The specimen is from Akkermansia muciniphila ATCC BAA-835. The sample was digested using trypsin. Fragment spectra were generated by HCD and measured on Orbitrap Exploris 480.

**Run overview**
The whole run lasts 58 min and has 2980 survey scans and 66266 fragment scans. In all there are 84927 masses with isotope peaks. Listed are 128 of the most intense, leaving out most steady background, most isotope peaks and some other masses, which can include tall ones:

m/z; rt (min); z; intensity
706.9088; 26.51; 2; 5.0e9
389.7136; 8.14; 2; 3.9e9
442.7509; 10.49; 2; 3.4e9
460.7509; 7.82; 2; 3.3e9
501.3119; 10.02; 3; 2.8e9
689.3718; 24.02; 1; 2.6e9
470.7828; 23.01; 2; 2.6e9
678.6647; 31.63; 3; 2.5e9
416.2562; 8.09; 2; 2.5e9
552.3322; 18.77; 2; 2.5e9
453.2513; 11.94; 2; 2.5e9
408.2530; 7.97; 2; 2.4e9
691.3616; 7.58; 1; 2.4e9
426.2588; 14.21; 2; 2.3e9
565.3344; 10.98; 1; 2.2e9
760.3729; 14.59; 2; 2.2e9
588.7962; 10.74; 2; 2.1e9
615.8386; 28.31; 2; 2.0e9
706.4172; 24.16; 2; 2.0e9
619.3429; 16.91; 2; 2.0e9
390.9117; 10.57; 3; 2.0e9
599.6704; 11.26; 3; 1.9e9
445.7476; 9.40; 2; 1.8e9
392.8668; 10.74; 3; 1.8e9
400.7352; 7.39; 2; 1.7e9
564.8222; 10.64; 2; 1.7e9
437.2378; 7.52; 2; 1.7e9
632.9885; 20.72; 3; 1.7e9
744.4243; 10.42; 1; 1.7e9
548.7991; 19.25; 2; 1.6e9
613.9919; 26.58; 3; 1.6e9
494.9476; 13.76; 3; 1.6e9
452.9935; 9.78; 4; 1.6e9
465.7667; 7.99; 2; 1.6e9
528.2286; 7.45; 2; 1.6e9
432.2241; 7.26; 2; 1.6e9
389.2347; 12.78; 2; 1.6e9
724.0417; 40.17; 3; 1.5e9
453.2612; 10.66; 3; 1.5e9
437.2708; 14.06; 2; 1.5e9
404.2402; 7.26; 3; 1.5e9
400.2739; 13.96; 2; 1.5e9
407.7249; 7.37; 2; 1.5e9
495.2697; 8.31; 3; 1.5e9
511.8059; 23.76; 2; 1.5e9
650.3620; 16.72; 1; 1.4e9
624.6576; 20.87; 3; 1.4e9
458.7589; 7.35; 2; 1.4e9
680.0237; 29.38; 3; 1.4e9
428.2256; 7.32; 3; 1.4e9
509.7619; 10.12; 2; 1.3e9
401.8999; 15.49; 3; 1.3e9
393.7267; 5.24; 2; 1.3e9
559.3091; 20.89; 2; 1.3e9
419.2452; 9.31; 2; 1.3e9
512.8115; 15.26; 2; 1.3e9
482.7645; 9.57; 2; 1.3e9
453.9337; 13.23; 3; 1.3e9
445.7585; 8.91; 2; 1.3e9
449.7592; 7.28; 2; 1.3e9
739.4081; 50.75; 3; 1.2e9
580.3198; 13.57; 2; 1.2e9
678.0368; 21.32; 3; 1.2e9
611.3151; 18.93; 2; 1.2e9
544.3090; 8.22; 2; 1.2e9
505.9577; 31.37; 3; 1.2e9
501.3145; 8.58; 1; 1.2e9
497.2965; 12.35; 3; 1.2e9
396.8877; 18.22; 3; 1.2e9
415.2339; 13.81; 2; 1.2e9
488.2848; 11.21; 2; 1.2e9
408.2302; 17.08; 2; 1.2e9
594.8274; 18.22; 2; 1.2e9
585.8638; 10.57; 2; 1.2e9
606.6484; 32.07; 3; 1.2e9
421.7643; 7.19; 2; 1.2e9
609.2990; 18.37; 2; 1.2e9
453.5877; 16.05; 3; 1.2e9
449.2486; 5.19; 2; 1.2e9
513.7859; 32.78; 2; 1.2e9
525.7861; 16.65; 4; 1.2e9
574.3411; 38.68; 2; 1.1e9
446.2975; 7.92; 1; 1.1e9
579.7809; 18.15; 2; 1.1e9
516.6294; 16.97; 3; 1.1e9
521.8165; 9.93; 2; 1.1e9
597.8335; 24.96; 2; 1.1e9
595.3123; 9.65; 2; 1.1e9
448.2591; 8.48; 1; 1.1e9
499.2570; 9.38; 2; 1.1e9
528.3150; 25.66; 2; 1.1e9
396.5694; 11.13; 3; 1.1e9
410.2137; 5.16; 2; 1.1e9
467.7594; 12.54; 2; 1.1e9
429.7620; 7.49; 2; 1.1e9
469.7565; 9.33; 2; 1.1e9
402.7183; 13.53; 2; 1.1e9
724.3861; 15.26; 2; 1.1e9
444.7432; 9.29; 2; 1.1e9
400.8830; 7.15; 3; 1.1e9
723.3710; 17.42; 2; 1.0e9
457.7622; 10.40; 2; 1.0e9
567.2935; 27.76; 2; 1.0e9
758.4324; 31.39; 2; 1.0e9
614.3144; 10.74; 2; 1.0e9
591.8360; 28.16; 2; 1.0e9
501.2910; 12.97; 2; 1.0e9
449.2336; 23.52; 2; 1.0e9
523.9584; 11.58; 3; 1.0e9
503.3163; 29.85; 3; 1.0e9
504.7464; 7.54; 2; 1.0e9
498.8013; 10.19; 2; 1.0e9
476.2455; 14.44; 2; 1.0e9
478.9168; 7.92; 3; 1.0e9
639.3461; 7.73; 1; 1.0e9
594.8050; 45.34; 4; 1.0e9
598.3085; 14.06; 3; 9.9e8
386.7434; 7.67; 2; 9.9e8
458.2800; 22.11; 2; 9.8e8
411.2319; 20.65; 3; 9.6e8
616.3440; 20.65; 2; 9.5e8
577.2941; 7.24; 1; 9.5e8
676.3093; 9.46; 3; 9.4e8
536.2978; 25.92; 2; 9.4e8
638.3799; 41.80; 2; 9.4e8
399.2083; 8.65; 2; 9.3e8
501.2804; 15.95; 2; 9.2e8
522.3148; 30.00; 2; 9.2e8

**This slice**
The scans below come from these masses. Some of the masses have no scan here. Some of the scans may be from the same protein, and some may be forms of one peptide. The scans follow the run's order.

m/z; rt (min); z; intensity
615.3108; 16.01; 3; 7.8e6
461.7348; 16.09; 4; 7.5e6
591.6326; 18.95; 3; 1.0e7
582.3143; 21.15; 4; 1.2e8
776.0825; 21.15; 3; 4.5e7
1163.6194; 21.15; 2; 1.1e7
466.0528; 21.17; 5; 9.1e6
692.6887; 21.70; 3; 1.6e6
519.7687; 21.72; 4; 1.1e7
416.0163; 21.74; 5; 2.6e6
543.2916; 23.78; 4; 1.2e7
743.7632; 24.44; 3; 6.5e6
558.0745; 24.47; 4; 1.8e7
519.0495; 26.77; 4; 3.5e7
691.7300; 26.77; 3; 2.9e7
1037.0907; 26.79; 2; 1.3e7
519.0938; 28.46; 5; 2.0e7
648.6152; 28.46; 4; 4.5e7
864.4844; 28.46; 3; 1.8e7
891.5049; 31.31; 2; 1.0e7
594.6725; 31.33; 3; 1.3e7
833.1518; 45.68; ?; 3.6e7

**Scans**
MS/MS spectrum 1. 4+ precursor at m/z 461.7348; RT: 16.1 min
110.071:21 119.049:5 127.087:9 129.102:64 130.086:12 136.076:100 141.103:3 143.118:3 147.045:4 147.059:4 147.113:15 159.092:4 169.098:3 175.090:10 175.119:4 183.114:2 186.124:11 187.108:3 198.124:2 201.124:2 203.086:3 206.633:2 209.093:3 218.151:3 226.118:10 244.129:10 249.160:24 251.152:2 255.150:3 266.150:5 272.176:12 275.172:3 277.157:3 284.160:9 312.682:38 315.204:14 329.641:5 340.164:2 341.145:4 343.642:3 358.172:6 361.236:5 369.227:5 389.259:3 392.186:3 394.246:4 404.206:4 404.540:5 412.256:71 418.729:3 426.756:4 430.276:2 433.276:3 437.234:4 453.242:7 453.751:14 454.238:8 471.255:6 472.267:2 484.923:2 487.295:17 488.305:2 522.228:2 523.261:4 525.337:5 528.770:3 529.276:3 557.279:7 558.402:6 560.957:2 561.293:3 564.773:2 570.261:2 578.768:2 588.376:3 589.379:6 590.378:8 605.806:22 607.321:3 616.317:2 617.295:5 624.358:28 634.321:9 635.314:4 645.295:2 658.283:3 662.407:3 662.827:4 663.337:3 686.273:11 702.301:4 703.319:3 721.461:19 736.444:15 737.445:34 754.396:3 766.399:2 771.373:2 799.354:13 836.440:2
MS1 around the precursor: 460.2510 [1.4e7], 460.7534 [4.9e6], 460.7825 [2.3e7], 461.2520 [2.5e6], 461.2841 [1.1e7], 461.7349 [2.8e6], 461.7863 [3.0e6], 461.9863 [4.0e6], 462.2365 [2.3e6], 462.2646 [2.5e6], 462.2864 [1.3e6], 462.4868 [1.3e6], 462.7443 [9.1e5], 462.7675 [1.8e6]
Assignments:
ion	m/z
y(1) +K	147.11
y(2) +A	218.15
y(3) +P	315.20
y(4) +P	412.26
y(4)++	206.63
y(5) +I	525.34
y(6) +H	662.41
y(7) +C[Propionamide]	836.44
y(7)++	418.73
y(9)++ +GY	528.77
y(10)++ +G	557.28
y(11)++ +P	605.81
y(11)+++	404.21
y(12)++ +N	662.83
y(13)+++ +K	484.92
y(14)+++ +D	523.26
y(15)+++ +L	560.96
b(2) +YL	277.16
b(3) +D	392.19
b(5) +KN	634.32
y(1)-H2O	129.10
y(1)-NH3	130.09
y(2)-NH3	201.12
y(4)-H2O	394.25
b(5)-H2O	616.32
b(5)-NH3	617.30
b(7)-NH3	771.37
a(2)	249.16
internal PPA	266.15
internal DKN	358.17
internal LDKN	471.26
internal PGGYC[Propionamide]H	686.27
imm H	110.07
imm Y	136.08
y(11)+++ isotope	404.54
y(9)++ isotope	529.28
y(15)+++ isotope	561.29
Matches:
1. YLDKNPGGYC[Propionamide]HIPPAK, 0.90

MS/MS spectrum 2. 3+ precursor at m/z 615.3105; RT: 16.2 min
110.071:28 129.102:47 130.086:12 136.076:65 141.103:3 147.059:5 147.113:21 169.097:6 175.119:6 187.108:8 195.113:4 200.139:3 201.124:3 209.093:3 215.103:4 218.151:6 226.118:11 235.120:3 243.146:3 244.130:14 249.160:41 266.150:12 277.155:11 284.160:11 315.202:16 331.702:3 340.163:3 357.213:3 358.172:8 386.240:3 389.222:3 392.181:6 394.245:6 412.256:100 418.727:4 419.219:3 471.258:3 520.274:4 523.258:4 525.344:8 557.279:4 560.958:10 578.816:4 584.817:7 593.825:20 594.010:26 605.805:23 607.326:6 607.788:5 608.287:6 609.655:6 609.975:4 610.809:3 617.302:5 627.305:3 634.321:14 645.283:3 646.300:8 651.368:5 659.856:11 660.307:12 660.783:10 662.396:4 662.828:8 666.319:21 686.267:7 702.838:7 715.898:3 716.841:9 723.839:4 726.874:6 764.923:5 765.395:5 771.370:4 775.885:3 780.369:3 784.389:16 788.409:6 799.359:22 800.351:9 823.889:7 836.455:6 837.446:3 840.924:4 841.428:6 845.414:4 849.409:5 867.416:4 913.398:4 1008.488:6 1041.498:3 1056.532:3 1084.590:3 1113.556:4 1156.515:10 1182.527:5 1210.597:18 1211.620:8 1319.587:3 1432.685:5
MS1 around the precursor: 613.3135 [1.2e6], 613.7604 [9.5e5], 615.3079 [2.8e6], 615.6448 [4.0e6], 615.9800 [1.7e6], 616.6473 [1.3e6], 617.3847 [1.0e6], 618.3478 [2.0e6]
Same neutral mass as scan 1, in a different charge state and at about the same time. Shared peaks include that scan's y(6), y(7), y(7)++, y(10)++, y(11)++, y(12)++, y(14)+++ and y(15)+++.
Assignments:
ion	m/z
y(1) +K	147.11
y(2) +A	218.15
y(3) +P	315.20
y(4) +P	412.26
y(5) +I	525.34
y(6) +H	662.40
y(6)++	331.70
y(7) +C[Propionamide]	836.46
y(7)++	418.73
y(9) +GY	1056.53
y(10) +G	1113.56
y(10)++	557.28
y(11) +P	1210.60
y(11)++	605.81
y(12)++ +N	662.83
y(13)++ +K	726.87
y(14)++ +D	784.39
y(14)+++	523.26
y(15)++ +L	840.92
y(15)+++	560.96
b(2) +YL	277.16
b(3) +D	392.18
b(4) +K	520.27
b(5) +N	634.32
b(8) +PGG	845.41
b(9) +Y	1008.49
b(10) +C[Propionamide]	1182.53
b(11) +H	1319.59
b(11)++	660.31
b(12) +I	1432.69
b(12)++	716.84
b(15)++ +PPA	849.41
y(1)-H2O	129.10
y(1)-NH3	130.09
y(2)-H2O	200.14
y(2)-NH3	201.12
y(4)-H2O	394.25
y(14)-NH3++	775.89
b(5)-NH3	617.30
b(7)-NH3	771.37
a(2)	249.16
internal PA-CO	141.10
internal PA	169.10
internal PP	195.11
internal KN	243.15
internal DK	244.13
internal PPA	266.15
internal LDK	357.21
internal DKN	358.17
internal LDKN	471.26
imm H	110.07
imm Y	136.08
y(15)++ isotope	841.43
Matches:
1. YLDKNPGGYC[Propionamide]HIPPAK, 0.90

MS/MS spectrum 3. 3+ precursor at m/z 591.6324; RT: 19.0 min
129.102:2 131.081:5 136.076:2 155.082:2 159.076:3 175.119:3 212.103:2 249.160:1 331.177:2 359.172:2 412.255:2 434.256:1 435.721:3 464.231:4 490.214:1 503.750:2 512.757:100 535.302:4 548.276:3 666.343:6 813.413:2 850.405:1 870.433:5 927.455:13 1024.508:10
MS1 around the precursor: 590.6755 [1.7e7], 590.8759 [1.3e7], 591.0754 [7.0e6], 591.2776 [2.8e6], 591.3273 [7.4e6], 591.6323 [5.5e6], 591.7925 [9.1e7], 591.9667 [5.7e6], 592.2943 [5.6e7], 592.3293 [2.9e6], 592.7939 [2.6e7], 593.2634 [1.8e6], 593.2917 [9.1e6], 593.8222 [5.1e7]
Assignments:
ion	m/z
y(4)	412.26
y(1)-H2O	129.10
a(2)	249.16
imm Y	136.08
Matches:
1. YLDKNPGGYCHIPPAK, 0.60
Probably co-isolated: SAPGGFMTMKR [z=2] - b(2) 159.08, y(1) 175.12, y(3) 434.26, y(4) 535.30, y(5) 666.34, y(6) 813.41, y(7) 870.43, y(8) 927.46, y(9) 1024.51

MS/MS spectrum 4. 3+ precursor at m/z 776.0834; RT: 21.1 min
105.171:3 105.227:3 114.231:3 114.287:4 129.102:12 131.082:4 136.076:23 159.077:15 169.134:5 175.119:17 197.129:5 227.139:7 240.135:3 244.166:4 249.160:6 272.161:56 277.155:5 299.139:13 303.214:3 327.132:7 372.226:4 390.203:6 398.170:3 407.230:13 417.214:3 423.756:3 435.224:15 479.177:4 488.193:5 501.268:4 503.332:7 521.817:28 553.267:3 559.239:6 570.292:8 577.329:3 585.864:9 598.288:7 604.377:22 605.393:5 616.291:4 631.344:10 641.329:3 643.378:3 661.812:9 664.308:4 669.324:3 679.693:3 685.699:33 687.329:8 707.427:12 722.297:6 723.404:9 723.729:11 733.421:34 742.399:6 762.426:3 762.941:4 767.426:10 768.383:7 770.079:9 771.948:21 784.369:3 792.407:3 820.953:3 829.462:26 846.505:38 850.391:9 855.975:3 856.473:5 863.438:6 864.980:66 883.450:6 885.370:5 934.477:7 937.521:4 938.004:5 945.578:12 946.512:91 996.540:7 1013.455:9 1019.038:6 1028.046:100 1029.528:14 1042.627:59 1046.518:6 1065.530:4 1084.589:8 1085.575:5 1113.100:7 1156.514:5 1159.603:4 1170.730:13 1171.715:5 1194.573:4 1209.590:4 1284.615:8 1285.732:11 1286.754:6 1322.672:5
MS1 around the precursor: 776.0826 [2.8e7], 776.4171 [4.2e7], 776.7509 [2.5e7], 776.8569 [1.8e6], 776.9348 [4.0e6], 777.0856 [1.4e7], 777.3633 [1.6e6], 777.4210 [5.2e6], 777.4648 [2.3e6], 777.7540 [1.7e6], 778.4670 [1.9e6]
Assignments:
ion	m/z
y(1) +R	175.12
y(2) +K	303.21
y(4) +SL	503.33
y(5) +T	604.38
y(6) +E	733.42
y(7) +I	846.51
y(7)++	423.76
y(8) +V	945.58
y(9) +P	1042.63
y(9)++	521.82
y(10) +K	1170.73
y(10)++	585.86
y(11)++ +D	643.38
y(12)++ +K	707.43
y(13)++ +E	771.95
y(14)++ +D	829.46
y(15)++ +A	864.98
y(16)++ +Y	946.51
y(17)++ +Y	1028.05
y(17)+++	685.70
y(18)++ +I	1084.59
y(19)++ +G	1113.10
y(19)+++	742.40
b(2) +TG	159.08
b(3) +I	272.16
b(4) +Y	435.22
b(5) +Y	598.29
b(6) +A	669.32
b(10)	1156.51
b(11) +K	1284.62
y(13)-H2O++	762.94
y(14)-NH3++	820.95
y(15)-H2O++	855.98
y(15)-NH3++	856.47
y(16)-NH3++	938.00
y(17)-H2O++	1019.04
b(4)-H2O	417.21
a(2)	131.08
a(3)	244.17
a(4)	407.23
a(5)	570.29
a(6)	641.33
precursor-H2O+++	770.08
internal PV-CO	169.13
internal PV	197.13
internal IY-CO	249.16
internal IY	277.16
internal YY-CO	299.14
internal YY	327.13
internal KDK	372.23
internal YYA	398.17
internal YADE	479.18
internal EKDK	501.27
imm Y	136.08
Matches:
1. TGIYYADEKDKPVIETSLKR, 0.99

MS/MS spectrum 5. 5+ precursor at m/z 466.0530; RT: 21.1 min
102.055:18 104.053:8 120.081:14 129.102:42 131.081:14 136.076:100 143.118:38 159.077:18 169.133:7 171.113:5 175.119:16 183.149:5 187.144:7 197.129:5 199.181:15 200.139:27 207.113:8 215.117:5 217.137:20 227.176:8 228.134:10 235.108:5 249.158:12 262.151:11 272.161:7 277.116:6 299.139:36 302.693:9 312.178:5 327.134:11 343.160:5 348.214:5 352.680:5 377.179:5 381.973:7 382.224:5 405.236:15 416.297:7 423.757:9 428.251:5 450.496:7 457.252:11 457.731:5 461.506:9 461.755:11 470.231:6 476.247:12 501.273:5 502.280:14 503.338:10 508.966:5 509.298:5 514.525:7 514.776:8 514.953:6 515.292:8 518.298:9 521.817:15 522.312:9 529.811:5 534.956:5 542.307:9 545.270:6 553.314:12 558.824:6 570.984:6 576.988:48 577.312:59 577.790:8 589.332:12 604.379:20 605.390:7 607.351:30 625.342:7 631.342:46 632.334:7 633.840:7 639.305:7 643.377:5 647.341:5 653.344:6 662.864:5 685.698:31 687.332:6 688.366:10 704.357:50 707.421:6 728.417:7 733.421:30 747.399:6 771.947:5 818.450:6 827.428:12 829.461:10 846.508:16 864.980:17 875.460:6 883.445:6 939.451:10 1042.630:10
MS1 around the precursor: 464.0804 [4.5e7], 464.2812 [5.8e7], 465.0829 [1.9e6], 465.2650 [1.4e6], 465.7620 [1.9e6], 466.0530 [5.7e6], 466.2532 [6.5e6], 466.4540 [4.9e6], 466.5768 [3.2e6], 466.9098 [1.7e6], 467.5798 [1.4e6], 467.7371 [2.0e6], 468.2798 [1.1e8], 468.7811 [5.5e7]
Same neutral mass as scan 4, in a different charge state and at about the same time. Recurring here: scan 4's y(9), y(9)++, y(11)++, y(12)++, y(13)++, y(14)++, y(15)++ and y(17)+++.
Assignments:
ion	m/z
y(1) +R	175.12
y(3) +LK	416.30
y(5) +TS	604.38
y(5)++	302.69
y(6) +E	733.42
y(7) +I	846.51
y(7)++	423.76
y(9) +PV	1042.63
y(9)++	521.82
y(9)+++	348.21
y(11)++ +DK	643.38
y(12)++ +K	707.42
y(13)++ +E	771.95
y(14)++ +D	829.46
y(14)+++	553.31
y(15)++ +A	864.98
y(15)+++	576.99
y(16)+++ +Y	631.34
y(17)+++ +Y	685.70
b(2) +TG	159.08
b(3) +I	272.16
y(3)-NH3++	200.14
a(2)	131.08
imm E	102.06
imm Y	136.08
Matches:
1. TGIYYADEKDKPVIETSLKR, 0.99
Probably co-isolated: NLDLVDSR [z=2] - b(2) 228.13, y(2) 262.15, b(3) 343.16, y(3) 377.18, y(4) 476.25, y(5) 589.33, y(6) 704.36

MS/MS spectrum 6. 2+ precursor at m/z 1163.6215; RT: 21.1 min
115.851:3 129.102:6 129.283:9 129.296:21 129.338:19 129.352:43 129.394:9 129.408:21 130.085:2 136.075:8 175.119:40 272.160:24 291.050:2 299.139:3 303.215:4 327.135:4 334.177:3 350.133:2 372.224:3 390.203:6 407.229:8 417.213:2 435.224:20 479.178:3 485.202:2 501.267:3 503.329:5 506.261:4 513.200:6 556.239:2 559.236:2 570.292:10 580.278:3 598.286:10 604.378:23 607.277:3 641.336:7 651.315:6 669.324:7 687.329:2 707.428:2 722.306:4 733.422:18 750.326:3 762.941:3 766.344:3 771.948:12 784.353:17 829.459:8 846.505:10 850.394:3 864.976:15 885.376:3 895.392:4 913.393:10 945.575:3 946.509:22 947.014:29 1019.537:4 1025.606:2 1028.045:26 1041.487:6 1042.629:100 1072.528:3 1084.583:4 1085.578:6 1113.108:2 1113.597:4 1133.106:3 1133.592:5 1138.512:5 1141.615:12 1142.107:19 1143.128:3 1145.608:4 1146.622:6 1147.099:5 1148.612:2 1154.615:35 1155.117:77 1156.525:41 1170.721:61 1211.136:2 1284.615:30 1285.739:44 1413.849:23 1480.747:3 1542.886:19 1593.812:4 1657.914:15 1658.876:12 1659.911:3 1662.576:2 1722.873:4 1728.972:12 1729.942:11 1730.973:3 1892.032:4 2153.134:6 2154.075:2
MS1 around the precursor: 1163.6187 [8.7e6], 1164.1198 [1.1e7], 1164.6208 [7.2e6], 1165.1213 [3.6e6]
The same neutral mass as scan 4, at another charge and at about the same time. Shared peaks include that scan's y(12)++, y(13)++, y(14)++, y(15)++, y(16)++, y(17)++, y(18)++ and y(19)++.
Assignments:
ion	m/z
y(1) +R	175.12
y(2) +K	303.22
y(4) +SL	503.33
y(5) +T	604.38
y(6) +E	733.42
y(7) +I	846.51
y(8) +V	945.58
y(9) +P	1042.63
y(10) +K	1170.72
y(11) +D	1285.74
y(12) +K	1413.85
y(12)++	707.43
y(13) +E	1542.89
y(13)++	771.95
y(14) +D	1657.91
y(14)++	829.46
y(15) +A	1728.97
y(15)++	864.98
y(16) +Y	1892.03
y(16)++	946.51
y(17)++ +Y	1028.05
y(18)++ +I	1084.58
y(19)++ +G	1113.11
b(3) +TGI	272.16
b(4) +Y	435.22
b(5) +Y	598.29
b(6) +A	669.32
b(7) +D	784.35
b(8) +E	913.39
b(9) +K	1041.49
b(10) +D	1156.53
b(11) +K	1284.62
b(13) +PV	1480.75
b(14) +I	1593.81
b(15) +E	1722.87
y(9)-NH3	1025.61
y(13)-H2O++	762.94
y(17)-NH3++	1019.54
b(4)-H2O	417.21
b(5)-H2O	580.28
b(6)-H2O	651.32
b(7)-H2O	766.34
b(8)-H2O	895.39
b(10)-H2O	1138.51
a(4)	407.23
a(5)	570.29
precursor-H2O++	1154.62
precursor-NH3++	1155.12
internal YY-CO	299.14
internal YY	327.14
internal GIY	334.18
internal YAD	350.13
internal KDK	372.22
internal YADE	479.18
internal EKDK	501.27
internal YYAD	513.20
imm Y	136.08
y(16)++ isotope	947.01
Matches:
1. TGIYYADEKDKPVIETSLKR, 0.99

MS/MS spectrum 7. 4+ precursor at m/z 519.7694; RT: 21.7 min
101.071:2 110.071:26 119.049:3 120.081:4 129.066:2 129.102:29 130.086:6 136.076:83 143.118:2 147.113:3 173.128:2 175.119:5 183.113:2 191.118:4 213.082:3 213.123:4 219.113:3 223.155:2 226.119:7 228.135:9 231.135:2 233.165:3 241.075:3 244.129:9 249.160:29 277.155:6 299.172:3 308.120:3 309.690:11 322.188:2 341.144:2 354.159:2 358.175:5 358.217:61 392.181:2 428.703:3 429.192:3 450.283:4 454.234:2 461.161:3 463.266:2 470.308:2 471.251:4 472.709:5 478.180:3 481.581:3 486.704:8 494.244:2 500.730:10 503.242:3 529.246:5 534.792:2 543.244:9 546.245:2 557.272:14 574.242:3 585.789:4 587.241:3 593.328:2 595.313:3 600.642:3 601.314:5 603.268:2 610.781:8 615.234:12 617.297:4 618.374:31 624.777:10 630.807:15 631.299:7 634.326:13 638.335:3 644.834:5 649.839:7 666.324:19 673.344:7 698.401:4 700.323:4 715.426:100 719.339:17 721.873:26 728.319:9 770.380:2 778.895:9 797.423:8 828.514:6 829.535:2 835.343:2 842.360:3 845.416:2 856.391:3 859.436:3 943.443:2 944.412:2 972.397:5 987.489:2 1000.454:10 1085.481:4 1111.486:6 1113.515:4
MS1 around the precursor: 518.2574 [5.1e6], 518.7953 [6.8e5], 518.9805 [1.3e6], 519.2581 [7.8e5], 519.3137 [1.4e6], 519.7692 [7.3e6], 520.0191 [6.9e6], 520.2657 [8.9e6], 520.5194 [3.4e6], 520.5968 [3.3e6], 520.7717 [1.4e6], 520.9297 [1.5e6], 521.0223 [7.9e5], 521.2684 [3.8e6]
Relative to scan 1, the neutral mass is about 232.14 Da heavier. Shared peaks include that scan's b(2), b(3) and b(5). Shifted by that mass, divided by the ion's charge: that scan's y(2) to 450.28 (y(3) here), y(7)++ to 534.79 (y(9)++ here), y(9)++ to 644.83 (y(11)++ here), y(10)++ to 673.34 (y(12)++ here), y(11)++ to 721.87 (y(13)++ here).
Assignments:
ion	m/z
y(1) +R	175.12
y(2) +F	322.19
y(3) +K	450.28
y(5) +PA	618.37
y(5)++	309.69
y(6) +P	715.43
y(6)++	358.22
y(7) +I	828.51
y(9)++ +CH	534.79
y(11)++ +GY	644.83
y(12)++ +G	673.34
y(13)++ +P	721.87
y(13)+++	481.58
y(14)++ +N	778.90
y(16)+++ +DK	600.64
y(17)+++ +L	638.34
b(2) +YL	277.16
b(3) +D	392.18
b(5) +KN	634.33
b(8) +PGG	845.42
b(10) +YC	1111.49
b(11)++ +H	624.78
y(6)-NH3	698.40
b(5)-NH3	617.30
b(7)-H2O	770.38
a(2)	249.16
internal CH-CO	213.08
internal CH	241.08
internal DK	244.13
internal CHI	354.16
internal DKN	358.18
internal GYCH	461.16
internal PGGYC	478.18
internal PGGYCH	615.23
imm H	110.07
imm F	120.08
imm Y	136.08
Matches:
1. YLDKNPGGYCHIPPAKFR, 0.99
Probably co-isolated: AGVAFIGSHPMAGSEK [z=3] - b(2) 129.07, y(1) 147.11, b(3) 228.14, b(4) 299.17, y(7) 719.34, y(10) 1000.45

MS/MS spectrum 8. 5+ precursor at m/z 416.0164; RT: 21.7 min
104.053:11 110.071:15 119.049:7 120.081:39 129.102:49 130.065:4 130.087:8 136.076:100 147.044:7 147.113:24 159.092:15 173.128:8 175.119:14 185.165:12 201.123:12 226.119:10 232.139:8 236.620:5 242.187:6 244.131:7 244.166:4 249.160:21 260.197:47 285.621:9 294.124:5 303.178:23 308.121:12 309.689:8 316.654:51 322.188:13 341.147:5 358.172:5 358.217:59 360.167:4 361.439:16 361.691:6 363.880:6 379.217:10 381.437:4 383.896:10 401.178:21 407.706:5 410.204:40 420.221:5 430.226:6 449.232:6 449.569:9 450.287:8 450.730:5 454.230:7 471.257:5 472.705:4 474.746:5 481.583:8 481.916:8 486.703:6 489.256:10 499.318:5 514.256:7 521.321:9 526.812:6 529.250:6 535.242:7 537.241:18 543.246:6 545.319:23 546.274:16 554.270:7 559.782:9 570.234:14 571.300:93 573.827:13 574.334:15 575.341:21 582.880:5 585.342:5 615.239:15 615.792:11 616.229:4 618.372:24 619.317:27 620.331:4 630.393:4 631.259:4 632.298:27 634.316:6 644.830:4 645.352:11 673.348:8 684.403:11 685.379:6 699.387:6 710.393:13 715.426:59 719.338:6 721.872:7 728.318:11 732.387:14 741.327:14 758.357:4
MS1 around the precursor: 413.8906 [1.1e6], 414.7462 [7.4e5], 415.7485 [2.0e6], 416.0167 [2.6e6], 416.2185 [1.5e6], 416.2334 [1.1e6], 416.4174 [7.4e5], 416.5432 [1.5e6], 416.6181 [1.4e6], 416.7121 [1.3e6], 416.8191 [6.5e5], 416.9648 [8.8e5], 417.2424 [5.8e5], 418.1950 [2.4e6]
The same neutral mass as scan 7, at another charge and at about the same time. Shared peaks include scan 7's y(5), y(5)++, y(6), y(6)++, y(11)++, y(12)++, y(13)++ and y(13)+++.
Assignments:
ion	m/z
y(1) +R	175.12
y(2) +F	322.19
y(3) +K	450.29
y(4) +A	521.32
y(5) +P	618.37
y(5)++	309.69
y(6) +P	715.43
y(6)++	358.22
y(11)++	644.83
y(11)+++	430.23
y(12)++ +G	673.35
y(12)+++	449.23
y(13)++ +P	721.87
y(13)+++	481.58
b(5)	634.32
a(2)	249.16
internal DKN	358.17
internal LDKN	471.26
internal PGGYCH	615.24
imm H	110.07
imm F	120.08
imm Y	136.08
y(12)+++ isotope	449.57
y(13)+++ isotope	481.92
Matches:
1. YLDKNPGGYCHIPPAKFR, 0.99

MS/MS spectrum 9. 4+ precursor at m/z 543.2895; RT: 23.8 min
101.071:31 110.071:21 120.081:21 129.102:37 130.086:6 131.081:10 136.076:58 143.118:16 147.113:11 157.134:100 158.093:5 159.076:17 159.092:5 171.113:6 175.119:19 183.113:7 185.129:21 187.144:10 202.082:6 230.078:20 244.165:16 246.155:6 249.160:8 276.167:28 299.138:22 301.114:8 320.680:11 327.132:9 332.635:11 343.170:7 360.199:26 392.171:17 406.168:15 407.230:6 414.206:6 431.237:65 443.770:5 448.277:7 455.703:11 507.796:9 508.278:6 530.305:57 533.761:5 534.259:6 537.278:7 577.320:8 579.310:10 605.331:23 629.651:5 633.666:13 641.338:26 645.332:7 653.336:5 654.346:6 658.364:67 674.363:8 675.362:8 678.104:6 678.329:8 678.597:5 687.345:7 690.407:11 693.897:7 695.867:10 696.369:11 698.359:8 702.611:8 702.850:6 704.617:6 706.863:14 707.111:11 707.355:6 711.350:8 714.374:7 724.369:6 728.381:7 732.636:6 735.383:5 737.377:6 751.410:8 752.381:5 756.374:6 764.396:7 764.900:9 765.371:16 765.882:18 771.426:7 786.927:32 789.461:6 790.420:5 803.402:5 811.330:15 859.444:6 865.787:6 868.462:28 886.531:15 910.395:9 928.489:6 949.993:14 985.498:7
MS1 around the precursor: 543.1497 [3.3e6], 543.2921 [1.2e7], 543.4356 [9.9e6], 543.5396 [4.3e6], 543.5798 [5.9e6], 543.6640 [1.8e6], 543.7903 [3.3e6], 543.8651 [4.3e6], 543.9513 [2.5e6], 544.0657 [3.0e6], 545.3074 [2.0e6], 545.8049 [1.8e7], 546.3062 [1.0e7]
Against scan 4, the neutral mass is about 156.10 Da lighter. Recurring here: that scan's b(2). Moved by the same mass: scan 4's y(2) to 147.11 (y(1) here), y(5) to 448.28 (y(4) here), y(6) to 577.32 (y(5) here), y(7) to 690.41 (y(6) here), y(9) to 886.53 (y(8) here).
Assignments:
ion	m/z
y(1) +K	147.11
y(4) +TSL	448.28
y(5) +E	577.32
y(6) +I	690.41
y(8) +PV	886.53
y(8)++	443.77
y(12)++	693.90
y(13)++ +D	751.41
y(14)++ +A	786.93
y(15)++ +Y	868.46
y(15)+++	579.31
y(16)++ +Y	949.99
y(16)+++	633.67
b(2) +TG	159.08
y(1)-H2O	129.10
y(1)-NH3	130.09
a(2)	131.08
a(3)	244.17
imm Y	136.08
Matches:
1. TGIYYADEKDKPVIETSLK, 0.99
Probably co-isolated: HSHMNGFVFNGQRPLDGSQPTYPK [z=5] - y(3) 407.23, y(4) 508.28, y(5) 605.33, b(7) 811.33, b(8) 910.40

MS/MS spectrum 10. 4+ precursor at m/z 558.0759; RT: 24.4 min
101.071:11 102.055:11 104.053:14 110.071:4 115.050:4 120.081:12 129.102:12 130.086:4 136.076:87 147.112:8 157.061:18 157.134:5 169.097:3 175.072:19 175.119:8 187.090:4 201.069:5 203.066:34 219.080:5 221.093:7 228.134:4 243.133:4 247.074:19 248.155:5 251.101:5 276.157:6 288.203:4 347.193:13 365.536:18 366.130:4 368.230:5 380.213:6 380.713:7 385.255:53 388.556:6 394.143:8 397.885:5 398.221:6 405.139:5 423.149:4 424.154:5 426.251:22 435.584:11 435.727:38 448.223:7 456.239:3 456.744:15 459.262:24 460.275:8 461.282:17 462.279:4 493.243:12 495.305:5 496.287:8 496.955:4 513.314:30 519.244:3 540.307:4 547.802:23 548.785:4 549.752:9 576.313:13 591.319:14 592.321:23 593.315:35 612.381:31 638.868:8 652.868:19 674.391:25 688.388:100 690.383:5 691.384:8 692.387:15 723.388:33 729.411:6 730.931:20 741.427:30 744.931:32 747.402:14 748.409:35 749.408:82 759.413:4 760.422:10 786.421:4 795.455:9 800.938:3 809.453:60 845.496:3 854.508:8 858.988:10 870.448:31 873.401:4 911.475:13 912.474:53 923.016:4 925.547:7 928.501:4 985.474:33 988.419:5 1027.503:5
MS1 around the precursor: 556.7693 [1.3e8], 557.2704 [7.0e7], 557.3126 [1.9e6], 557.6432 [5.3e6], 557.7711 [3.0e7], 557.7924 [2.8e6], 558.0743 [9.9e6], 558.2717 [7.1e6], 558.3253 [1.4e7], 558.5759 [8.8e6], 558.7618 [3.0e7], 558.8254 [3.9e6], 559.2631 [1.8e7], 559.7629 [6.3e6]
Assignments:
ion	m/z
y(1) +R	175.12
y(2) +L	288.20
y(3) +P	385.26
y(4) +Q	513.31
y(5) +V	612.38
y(6) +E	741.43
y(7) +I	854.51
y(8) +A	925.55
b(8)++	547.80
b(8)+++	365.54
b(9)+++ +P	397.89
b(10)++ +L	652.87
b(10)+++	435.58
b(11)++ +A	688.39
b(11)+++	459.26
b(12)++ +I	744.93
b(12)+++	496.96
b(13)++ +E	809.45
b(14)++ +V	858.99
b(15)++ +Q	923.02
y(3)-NH3	368.23
y(4)-H2O	495.31
y(4)-NH3	496.29
b(13)-NH3++	800.94
imm Q	101.07
imm E	102.06
imm H	110.07
imm F	120.08
b(9)+++ isotope	398.22
Matches:
1. RLQQHFRQPLAIEVQPLR, 0.99
Probably co-isolated: SDYGVMLAEK [z=2] - y(1) 147.11, b(2) 203.07, y(2) 276.16, y(3) 347.19, b(3) 366.13, b(4) 423.15, y(4) 460.28, y(5) 591.32, y(6) 690.38, y(7) 747.40

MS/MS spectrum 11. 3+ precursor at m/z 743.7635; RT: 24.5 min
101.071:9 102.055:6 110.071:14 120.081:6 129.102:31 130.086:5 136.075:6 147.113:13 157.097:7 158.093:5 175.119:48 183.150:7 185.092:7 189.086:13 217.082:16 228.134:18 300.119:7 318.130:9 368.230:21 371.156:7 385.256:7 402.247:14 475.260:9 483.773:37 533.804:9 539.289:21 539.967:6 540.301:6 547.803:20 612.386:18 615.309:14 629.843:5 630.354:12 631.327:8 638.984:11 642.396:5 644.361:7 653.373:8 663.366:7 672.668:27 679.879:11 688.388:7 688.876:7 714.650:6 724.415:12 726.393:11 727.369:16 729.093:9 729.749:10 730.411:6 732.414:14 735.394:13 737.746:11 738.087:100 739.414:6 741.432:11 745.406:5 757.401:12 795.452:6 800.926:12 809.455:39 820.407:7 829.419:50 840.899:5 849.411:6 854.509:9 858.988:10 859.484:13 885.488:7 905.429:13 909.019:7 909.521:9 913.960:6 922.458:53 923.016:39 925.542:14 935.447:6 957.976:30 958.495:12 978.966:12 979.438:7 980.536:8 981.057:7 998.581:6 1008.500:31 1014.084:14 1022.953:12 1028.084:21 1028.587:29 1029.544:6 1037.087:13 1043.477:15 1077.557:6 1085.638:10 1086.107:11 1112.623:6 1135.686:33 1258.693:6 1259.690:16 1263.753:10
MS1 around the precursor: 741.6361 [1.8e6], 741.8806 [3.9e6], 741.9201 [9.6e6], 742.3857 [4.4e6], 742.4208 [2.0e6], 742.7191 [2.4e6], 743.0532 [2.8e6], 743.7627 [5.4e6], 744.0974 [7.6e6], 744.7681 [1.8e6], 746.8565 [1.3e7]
The same neutral mass as scan 10, at another charge and at about the same time. Recurring here: scan 10's b(14)++, b(15)++, y(1), y(3), y(5), y(6), y(7) and y(8).
Assignments:
ion	m/z
y(1) +R	175.12
y(3) +PL	385.26
y(5) +VQ	612.39
y(6) +E	741.43
y(7) +I	854.51
y(8) +A	925.54
y(10) +PL	1135.69
y(11) +Q	1263.75
y(16)++	980.54
y(17)++ +L	1037.09
b(5)	663.37
b(7)++ +FR	483.77
b(8)++ +Q	547.80
b(11)++ +PLA	688.39
b(13)++ +IE	809.46
b(14)++ +V	858.99
b(15)++ +Q	923.02
b(17)++ +PL	1028.08
y(1)-NH3	158.09
y(3)-NH3	368.23
y(17)-NH3++	1028.59
b(7)-NH3++	475.26
b(8)-NH3	1077.56
b(8)-NH3++	539.29
b(10)-NH3++	644.36
b(11)-NH3++	679.88
precursor-NH3+++	738.09
internal VQ	228.13
imm Q	101.07
imm E	102.06
imm H	110.07
imm F	120.08
b(14)++ isotope	859.48
Matches:
1. RLQQHFRQPLAIEVQPLR, 0.99

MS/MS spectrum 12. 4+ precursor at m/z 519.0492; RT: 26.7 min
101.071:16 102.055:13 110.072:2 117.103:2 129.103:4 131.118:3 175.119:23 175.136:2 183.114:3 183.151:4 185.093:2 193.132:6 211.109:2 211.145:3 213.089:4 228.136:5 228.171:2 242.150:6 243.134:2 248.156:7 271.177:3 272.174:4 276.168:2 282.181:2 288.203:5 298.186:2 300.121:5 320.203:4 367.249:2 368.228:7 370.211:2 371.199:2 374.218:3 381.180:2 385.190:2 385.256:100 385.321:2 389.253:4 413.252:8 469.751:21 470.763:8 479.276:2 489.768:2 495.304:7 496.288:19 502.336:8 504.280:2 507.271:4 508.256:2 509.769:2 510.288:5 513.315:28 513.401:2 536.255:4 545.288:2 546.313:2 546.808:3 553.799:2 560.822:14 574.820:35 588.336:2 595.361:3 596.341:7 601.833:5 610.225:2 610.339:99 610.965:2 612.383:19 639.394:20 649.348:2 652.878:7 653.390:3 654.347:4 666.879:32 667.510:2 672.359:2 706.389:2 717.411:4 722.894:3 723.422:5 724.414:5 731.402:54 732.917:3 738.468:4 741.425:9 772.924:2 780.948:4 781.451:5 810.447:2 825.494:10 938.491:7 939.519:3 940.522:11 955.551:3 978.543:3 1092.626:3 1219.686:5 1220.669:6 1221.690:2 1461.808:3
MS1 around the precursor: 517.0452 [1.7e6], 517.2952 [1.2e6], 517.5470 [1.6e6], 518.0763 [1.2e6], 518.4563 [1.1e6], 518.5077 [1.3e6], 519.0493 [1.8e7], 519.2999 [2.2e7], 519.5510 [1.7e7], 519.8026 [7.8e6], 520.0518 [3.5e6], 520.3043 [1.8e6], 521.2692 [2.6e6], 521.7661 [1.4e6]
Compared with scan 11, this peptide measures about 156.10 Da lighter. Recurring here: scan 11's y(1), y(3), y(5) and y(6). Moved by the same mass, divided by the ion's charge: that scan's b(5) to 507.27 (b(4) here), b(8)++ to 469.75 (b(7)++ here), b(11)++ to 610.34 (b(10)++ here), b(13)++ to 731.40 (b(12)++ here).
Assignments:
ion	m/z
y(1) +R	175.12
y(2) +L	288.20
y(3) +P	385.26
y(3)++	193.13
y(4) +Q	513.32
y(5) +V	612.38
y(6) +E	741.43
b(2) +LQ	242.15
b(3) +Q	370.21
b(4) +H	507.27
b(7) +FRQ	938.49
b(7)++	469.75
b(9)++ +PL	574.82
b(10)++ +A	610.34
b(11)++ +I	666.88
b(12) +E	1461.81
b(12)++	731.40
y(2)-NH3	271.18
y(3)-NH3	368.23
y(4)-H2O	495.30
y(4)-NH3	496.29
y(5)-NH3	595.36
y(6)-H2O	723.42
b(8)-NH3++	509.77
b(12)-NH3++	722.89
a(4)	479.28
internal PL-CO	183.15
internal PL	211.15
internal VQ	228.14
internal IE	243.13
internal PLA	282.18
imm Q	101.07
imm E	102.06
imm H	110.07
Matches:
1. LQQHFRQPLAIEVQPLR, 0.99

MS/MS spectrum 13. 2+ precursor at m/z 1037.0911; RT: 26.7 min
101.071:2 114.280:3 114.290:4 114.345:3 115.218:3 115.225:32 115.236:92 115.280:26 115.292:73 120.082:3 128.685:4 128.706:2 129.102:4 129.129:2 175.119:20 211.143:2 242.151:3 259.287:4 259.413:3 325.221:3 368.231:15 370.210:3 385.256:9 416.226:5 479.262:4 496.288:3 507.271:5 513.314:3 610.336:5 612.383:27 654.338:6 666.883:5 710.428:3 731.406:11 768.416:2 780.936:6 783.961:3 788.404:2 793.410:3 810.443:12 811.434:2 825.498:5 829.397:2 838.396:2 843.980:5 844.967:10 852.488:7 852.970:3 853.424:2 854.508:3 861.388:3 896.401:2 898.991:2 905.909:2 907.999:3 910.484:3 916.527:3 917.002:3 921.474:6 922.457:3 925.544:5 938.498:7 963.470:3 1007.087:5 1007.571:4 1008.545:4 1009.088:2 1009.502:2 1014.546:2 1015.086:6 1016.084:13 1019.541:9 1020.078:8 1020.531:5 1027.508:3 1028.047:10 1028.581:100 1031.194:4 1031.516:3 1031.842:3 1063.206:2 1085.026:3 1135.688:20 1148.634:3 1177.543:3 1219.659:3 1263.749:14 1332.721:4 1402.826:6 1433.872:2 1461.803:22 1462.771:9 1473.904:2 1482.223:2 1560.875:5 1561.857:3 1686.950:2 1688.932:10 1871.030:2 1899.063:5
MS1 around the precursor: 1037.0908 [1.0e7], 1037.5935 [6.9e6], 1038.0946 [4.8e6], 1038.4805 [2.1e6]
Same neutral mass as scan 12, in a different charge state and at about the same time. Recurring here: that scan's b(10)++, b(11)++, b(12), b(12)++, y(1), y(3), y(4) and y(5).
Assignments:
ion	m/z
y(1) +R	175.12
y(3) +PL	385.26
y(4) +Q	513.31
y(5) +V	612.38
y(7) +IE	854.51
y(8) +A	925.54
y(10) +PL	1135.69
y(11) +Q	1263.75
y(12)++ +R	710.43
y(13)++ +F	783.96
y(14)++ +H	852.49
y(15)++ +Q	916.53
b(2) +LQ	242.15
b(3) +Q	370.21
b(4) +H	507.27
b(5) +F	654.34
b(6) +R	810.44
b(7) +Q	938.50
b(9) +PL	1148.63
b(10) +A	1219.66
b(10)++	610.34
b(11)++ +I	666.88
b(12) +E	1461.80
b(12)++	731.41
b(13) +V	1560.88
b(13)++	780.94
b(14) +Q	1688.93
b(14)++	844.97
b(16) +PL	1899.06
y(3)-NH3	368.23
y(4)-NH3	496.29
y(12)-NH3	1402.83
y(14)-NH3	1686.95
y(14)-NH3++	843.98
y(15)-NH3++	908.00
b(6)-NH3	793.41
b(7)-NH3	921.47
precursor-NH3++	1028.58
internal PL	211.14
imm Q	101.07
imm F	120.08
Matches:
1. LQQHFRQPLAIEVQPLR, 0.99

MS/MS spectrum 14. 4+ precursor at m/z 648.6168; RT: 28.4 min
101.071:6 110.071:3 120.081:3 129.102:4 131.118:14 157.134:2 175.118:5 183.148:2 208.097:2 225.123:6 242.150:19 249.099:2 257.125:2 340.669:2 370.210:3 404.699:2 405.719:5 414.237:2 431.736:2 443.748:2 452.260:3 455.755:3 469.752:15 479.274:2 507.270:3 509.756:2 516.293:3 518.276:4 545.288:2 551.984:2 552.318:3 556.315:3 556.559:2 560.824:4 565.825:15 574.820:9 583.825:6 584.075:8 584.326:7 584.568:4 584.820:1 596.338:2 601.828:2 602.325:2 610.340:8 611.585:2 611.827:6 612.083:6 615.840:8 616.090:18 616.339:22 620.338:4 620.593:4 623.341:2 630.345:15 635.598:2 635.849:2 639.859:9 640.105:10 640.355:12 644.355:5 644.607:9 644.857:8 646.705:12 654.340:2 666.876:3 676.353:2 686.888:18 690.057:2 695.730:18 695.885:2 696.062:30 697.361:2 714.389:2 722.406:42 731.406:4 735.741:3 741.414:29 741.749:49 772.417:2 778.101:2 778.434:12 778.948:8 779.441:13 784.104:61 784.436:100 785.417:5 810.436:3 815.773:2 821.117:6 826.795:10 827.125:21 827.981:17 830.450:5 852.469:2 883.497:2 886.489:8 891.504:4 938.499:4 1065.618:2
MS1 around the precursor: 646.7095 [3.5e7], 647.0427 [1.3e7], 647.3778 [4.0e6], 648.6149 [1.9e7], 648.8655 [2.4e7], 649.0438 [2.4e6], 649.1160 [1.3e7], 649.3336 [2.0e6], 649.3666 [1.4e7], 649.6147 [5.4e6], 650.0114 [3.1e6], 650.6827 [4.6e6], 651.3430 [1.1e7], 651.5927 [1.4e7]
Relative to scan 12, the neutral mass is about 518.27 Da heavier. Recurring here: scan 12's b(4), b(7), b(7)++, b(9)++, b(10)++, b(11)++, b(12)++ and y(1). Shifted by that mass, divided by the ion's charge: scan 12's y(3)++ to 452.26 (y(7)++ here).
Assignments:
ion	m/z
y(1) +R	175.12
y(7)++	452.26
y(8)++ +Q	516.29
y(9)++ +V	565.83
y(10)++ +E	630.35
y(11)++ +I	686.89
y(12)++ +A	722.41
y(13)++ +L	778.95
y(14)+++ +P	551.98
y(15)++ +Q	891.50
y(16)+++ +R	646.71
y(17)+++ +F	695.73
y(18)+++ +H	741.41
y(18)++++	556.32
y(19)+++ +Q	784.10
y(20)+++ +Q	826.80
y(20)++++	620.34
b(2) +LQ	242.15
b(3) +Q	370.21
b(4) +H	507.27
b(5) +F	654.34
b(6) +R	810.44
b(6)++	405.72
b(7) +Q	938.50
b(7)++	469.75
b(8)++ +P	518.28
b(9)++ +L	574.82
b(10)++ +A	610.34
b(11)++ +I	666.88
b(12)++ +E	731.41
y(5)-NH3	676.35
y(7)-NH3	886.49
y(7)-NH3++	443.75
b(2)-NH3	225.12
b(8)-NH3++	509.76
b(10)-NH3++	601.83
b(13)-NH3++	772.42
a(4)	479.27
precursor-NH3++++	644.36
internal QQ	257.13
imm Q	101.07
imm H	110.07
imm F	120.08
y(14)+++ isotope	552.32
b(10)-NH3++ isotope	602.33
y(20)++++ isotope	620.59
precursor-NH3++++ isotope	644.61
precursor-NH3++++ 2nd isotope	644.86
y(17)+++ isotope	696.06
y(18)+++ isotope	741.75
y(19)+++ isotope	784.44
y(20)+++ isotope	827.13
Matches:
1. LQQHFRQPLAIEVQPLRQFSR, 0.99

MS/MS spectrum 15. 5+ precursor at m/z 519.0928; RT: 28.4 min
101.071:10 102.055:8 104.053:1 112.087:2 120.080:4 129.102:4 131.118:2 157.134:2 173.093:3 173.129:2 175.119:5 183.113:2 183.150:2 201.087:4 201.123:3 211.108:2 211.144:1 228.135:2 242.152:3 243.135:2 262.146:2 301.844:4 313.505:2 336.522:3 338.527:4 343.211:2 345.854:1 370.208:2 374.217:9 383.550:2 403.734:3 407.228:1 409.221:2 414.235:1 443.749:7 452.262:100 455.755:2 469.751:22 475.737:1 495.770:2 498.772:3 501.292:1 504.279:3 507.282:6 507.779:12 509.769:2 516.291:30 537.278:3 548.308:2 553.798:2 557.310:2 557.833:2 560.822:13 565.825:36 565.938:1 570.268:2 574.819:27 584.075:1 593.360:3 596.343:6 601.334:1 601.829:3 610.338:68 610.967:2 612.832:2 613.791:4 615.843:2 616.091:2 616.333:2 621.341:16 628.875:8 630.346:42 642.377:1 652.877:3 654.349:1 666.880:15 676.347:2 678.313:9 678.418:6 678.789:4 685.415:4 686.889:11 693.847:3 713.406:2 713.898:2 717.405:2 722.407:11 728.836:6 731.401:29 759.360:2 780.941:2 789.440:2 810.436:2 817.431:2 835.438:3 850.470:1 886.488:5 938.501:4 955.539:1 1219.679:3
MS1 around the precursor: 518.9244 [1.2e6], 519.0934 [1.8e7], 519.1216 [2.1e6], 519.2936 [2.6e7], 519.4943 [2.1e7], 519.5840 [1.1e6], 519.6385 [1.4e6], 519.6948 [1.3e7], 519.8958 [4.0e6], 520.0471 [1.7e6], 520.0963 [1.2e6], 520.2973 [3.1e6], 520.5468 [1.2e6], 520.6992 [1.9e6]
Same neutral mass as scan 14, in a different charge state and at about the same time. The peaks in common include scan 14's b(12)++, y(1), y(7)++, y(8)++, y(9)++, y(10)++, y(11)++ and y(12)++.
Assignments:
ion	m/z
y(1) +R	175.12
y(3) +FS	409.22
y(4) +Q	537.28
y(6)++ +LR	403.73
y(7)++ +P	452.26
y(7)+++	301.84
y(8)++ +Q	516.29
y(9)++ +V	565.83
y(10)++ +E	630.35
y(11)++ +I	686.89
y(12)++ +A	722.41
b(2) +LQ	242.15
b(3) +Q	370.21
b(6) +HFR	810.44
b(7) +Q	938.50
b(7)++	469.75
b(7)+++	313.51
b(8)+++ +P	345.85
b(9)++ +L	574.82
b(9)+++	383.55
b(10) +A	1219.68
b(10)++	610.34
b(10)+++	407.23
b(11)++ +I	666.88
b(12)++ +E	731.40
b(13)++ +V	780.94
y(5)-NH3	676.35
y(6)-NH3	789.44
y(7)-NH3	886.49
y(7)-NH3++	443.75
y(8)-H2O++	507.28
y(8)-NH3++	507.78
y(9)-NH3++	557.31
y(10)-H2O++	621.34
y(12)-H2O++	713.41
y(12)-NH3++	713.90
b(8)-NH3++	509.77
b(10)-H2O++	601.33
b(10)-NH3++	601.83
internal PL-CO	183.15
internal PL	211.14
internal VQ	228.14
internal IE	243.14
imm Q	101.07
imm E	102.06
imm R-NH3	112.09
imm F	120.08
Matches:
1. LQQHFRQPLAIEVQPLRQFSR, 0.99

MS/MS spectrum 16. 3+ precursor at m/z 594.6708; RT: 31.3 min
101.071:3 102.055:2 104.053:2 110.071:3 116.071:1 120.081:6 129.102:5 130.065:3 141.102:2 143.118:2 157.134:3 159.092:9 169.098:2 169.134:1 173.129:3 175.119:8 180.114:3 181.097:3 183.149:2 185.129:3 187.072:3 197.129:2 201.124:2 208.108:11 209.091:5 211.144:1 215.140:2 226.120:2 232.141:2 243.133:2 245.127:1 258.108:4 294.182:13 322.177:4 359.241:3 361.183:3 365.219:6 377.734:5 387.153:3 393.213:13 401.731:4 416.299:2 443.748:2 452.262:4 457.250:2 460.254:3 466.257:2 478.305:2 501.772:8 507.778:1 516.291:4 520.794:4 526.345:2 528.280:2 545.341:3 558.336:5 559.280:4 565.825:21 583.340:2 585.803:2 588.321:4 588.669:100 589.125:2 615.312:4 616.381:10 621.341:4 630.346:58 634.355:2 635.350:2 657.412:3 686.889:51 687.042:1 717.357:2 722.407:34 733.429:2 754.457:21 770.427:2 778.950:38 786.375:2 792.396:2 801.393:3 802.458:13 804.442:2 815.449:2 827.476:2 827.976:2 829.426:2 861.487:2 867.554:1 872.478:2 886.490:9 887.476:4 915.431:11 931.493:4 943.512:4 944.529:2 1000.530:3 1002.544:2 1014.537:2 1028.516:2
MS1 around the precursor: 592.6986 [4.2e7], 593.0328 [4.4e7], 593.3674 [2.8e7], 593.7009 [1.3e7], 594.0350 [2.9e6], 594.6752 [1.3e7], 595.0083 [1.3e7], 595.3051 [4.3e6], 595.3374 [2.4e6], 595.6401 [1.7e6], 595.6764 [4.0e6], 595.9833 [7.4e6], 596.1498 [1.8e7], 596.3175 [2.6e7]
Relative to scan 15, the neutral mass is about 809.44 Da lighter. The peaks in common include that scan's y(1), y(7)++, y(8)++, y(9)++, y(10)++, y(11)++ and y(12)++.
Assignments:
ion	m/z
y(1) +R	175.12
y(7)++	452.26
y(8)++ +Q	516.29
y(9)++ +V	565.83
y(10)++ +E	630.35
y(11)++ +I	686.89
y(12)++ +A	722.41
y(13)++ +L	778.95
y(14)++ +P	827.48
b(2) +QP	226.12
b(14)++	804.44
y(2)-NH3	245.13
y(7)-NH3	886.49
y(7)-NH3++	443.75
y(8)-NH3++	507.78
y(10)-H2O++	621.34
b(2)-H2O	208.11
b(2)-NH3	209.09
b(3)-NH3	322.18
b(4)-NH3	393.21
b(6)-H2O	634.36
b(7)-H2O	733.43
b(8)-H2O	861.49
a(1)	101.07
precursor-H2O+++	588.67
internal LA-CO	157.13
internal PL-CO	183.15
internal LA	185.13
internal PL	211.14
internal IE-CO	215.14
internal IE	243.13
imm E	102.06
imm F	120.08
y(14)++ isotope	827.98
Matches:
1. QPLAIEVQPLRQFSR, 0.99

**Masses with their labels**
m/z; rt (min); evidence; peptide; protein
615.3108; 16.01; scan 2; YLDKNPGGYC[Propionamide]HIPPAK; msrB
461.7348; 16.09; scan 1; YLDKNPGGYC[Propionamide]HIPPAK; msrB
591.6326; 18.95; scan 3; YLDKNPGGYCHIPPAK (uncertain); msrB, if the peptide is right
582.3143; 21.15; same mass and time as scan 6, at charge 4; TGIYYADEKDKPVIETSLKR; msrB
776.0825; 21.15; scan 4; TGIYYADEKDKPVIETSLKR; msrB
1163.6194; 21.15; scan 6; TGIYYADEKDKPVIETSLKR; msrB
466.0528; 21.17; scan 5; TGIYYADEKDKPVIETSLKR; msrB
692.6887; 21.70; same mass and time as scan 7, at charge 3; YLDKNPGGYCHIPPAKFR; msrB
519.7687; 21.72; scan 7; YLDKNPGGYCHIPPAKFR; msrB
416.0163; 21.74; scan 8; YLDKNPGGYCHIPPAKFR; msrB
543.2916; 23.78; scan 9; TGIYYADEKDKPVIETSLK; msrB
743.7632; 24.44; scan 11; RLQQHFRQPLAIEVQPLR; msrB
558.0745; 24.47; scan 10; RLQQHFRQPLAIEVQPLR; msrB
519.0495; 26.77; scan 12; LQQHFRQPLAIEVQPLR; msrB
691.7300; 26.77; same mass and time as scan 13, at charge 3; LQQHFRQPLAIEVQPLR; msrB
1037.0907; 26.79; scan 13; LQQHFRQPLAIEVQPLR; msrB
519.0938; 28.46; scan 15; LQQHFRQPLAIEVQPLRQFSR; msrB
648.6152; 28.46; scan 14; LQQHFRQPLAIEVQPLRQFSR; msrB
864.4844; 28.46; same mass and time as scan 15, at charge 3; LQQHFRQPLAIEVQPLRQFSR; msrB
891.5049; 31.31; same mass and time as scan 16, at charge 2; QPLAIEVQPLRQFSR; msrB
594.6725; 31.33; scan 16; QPLAIEVQPLRQFSR; msrB
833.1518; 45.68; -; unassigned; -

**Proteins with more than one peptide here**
- Scans 1, 2, 4, 5, 6, 7, 8, 9, 10, 11, 12, 13, 14, 15 and 16: 8 peptides of Multifunctional fusion protein (msrB, B2UQK3). These scans cover residues 143-183 and 191-208 of its 375 residues. Scan 3 may belong here too.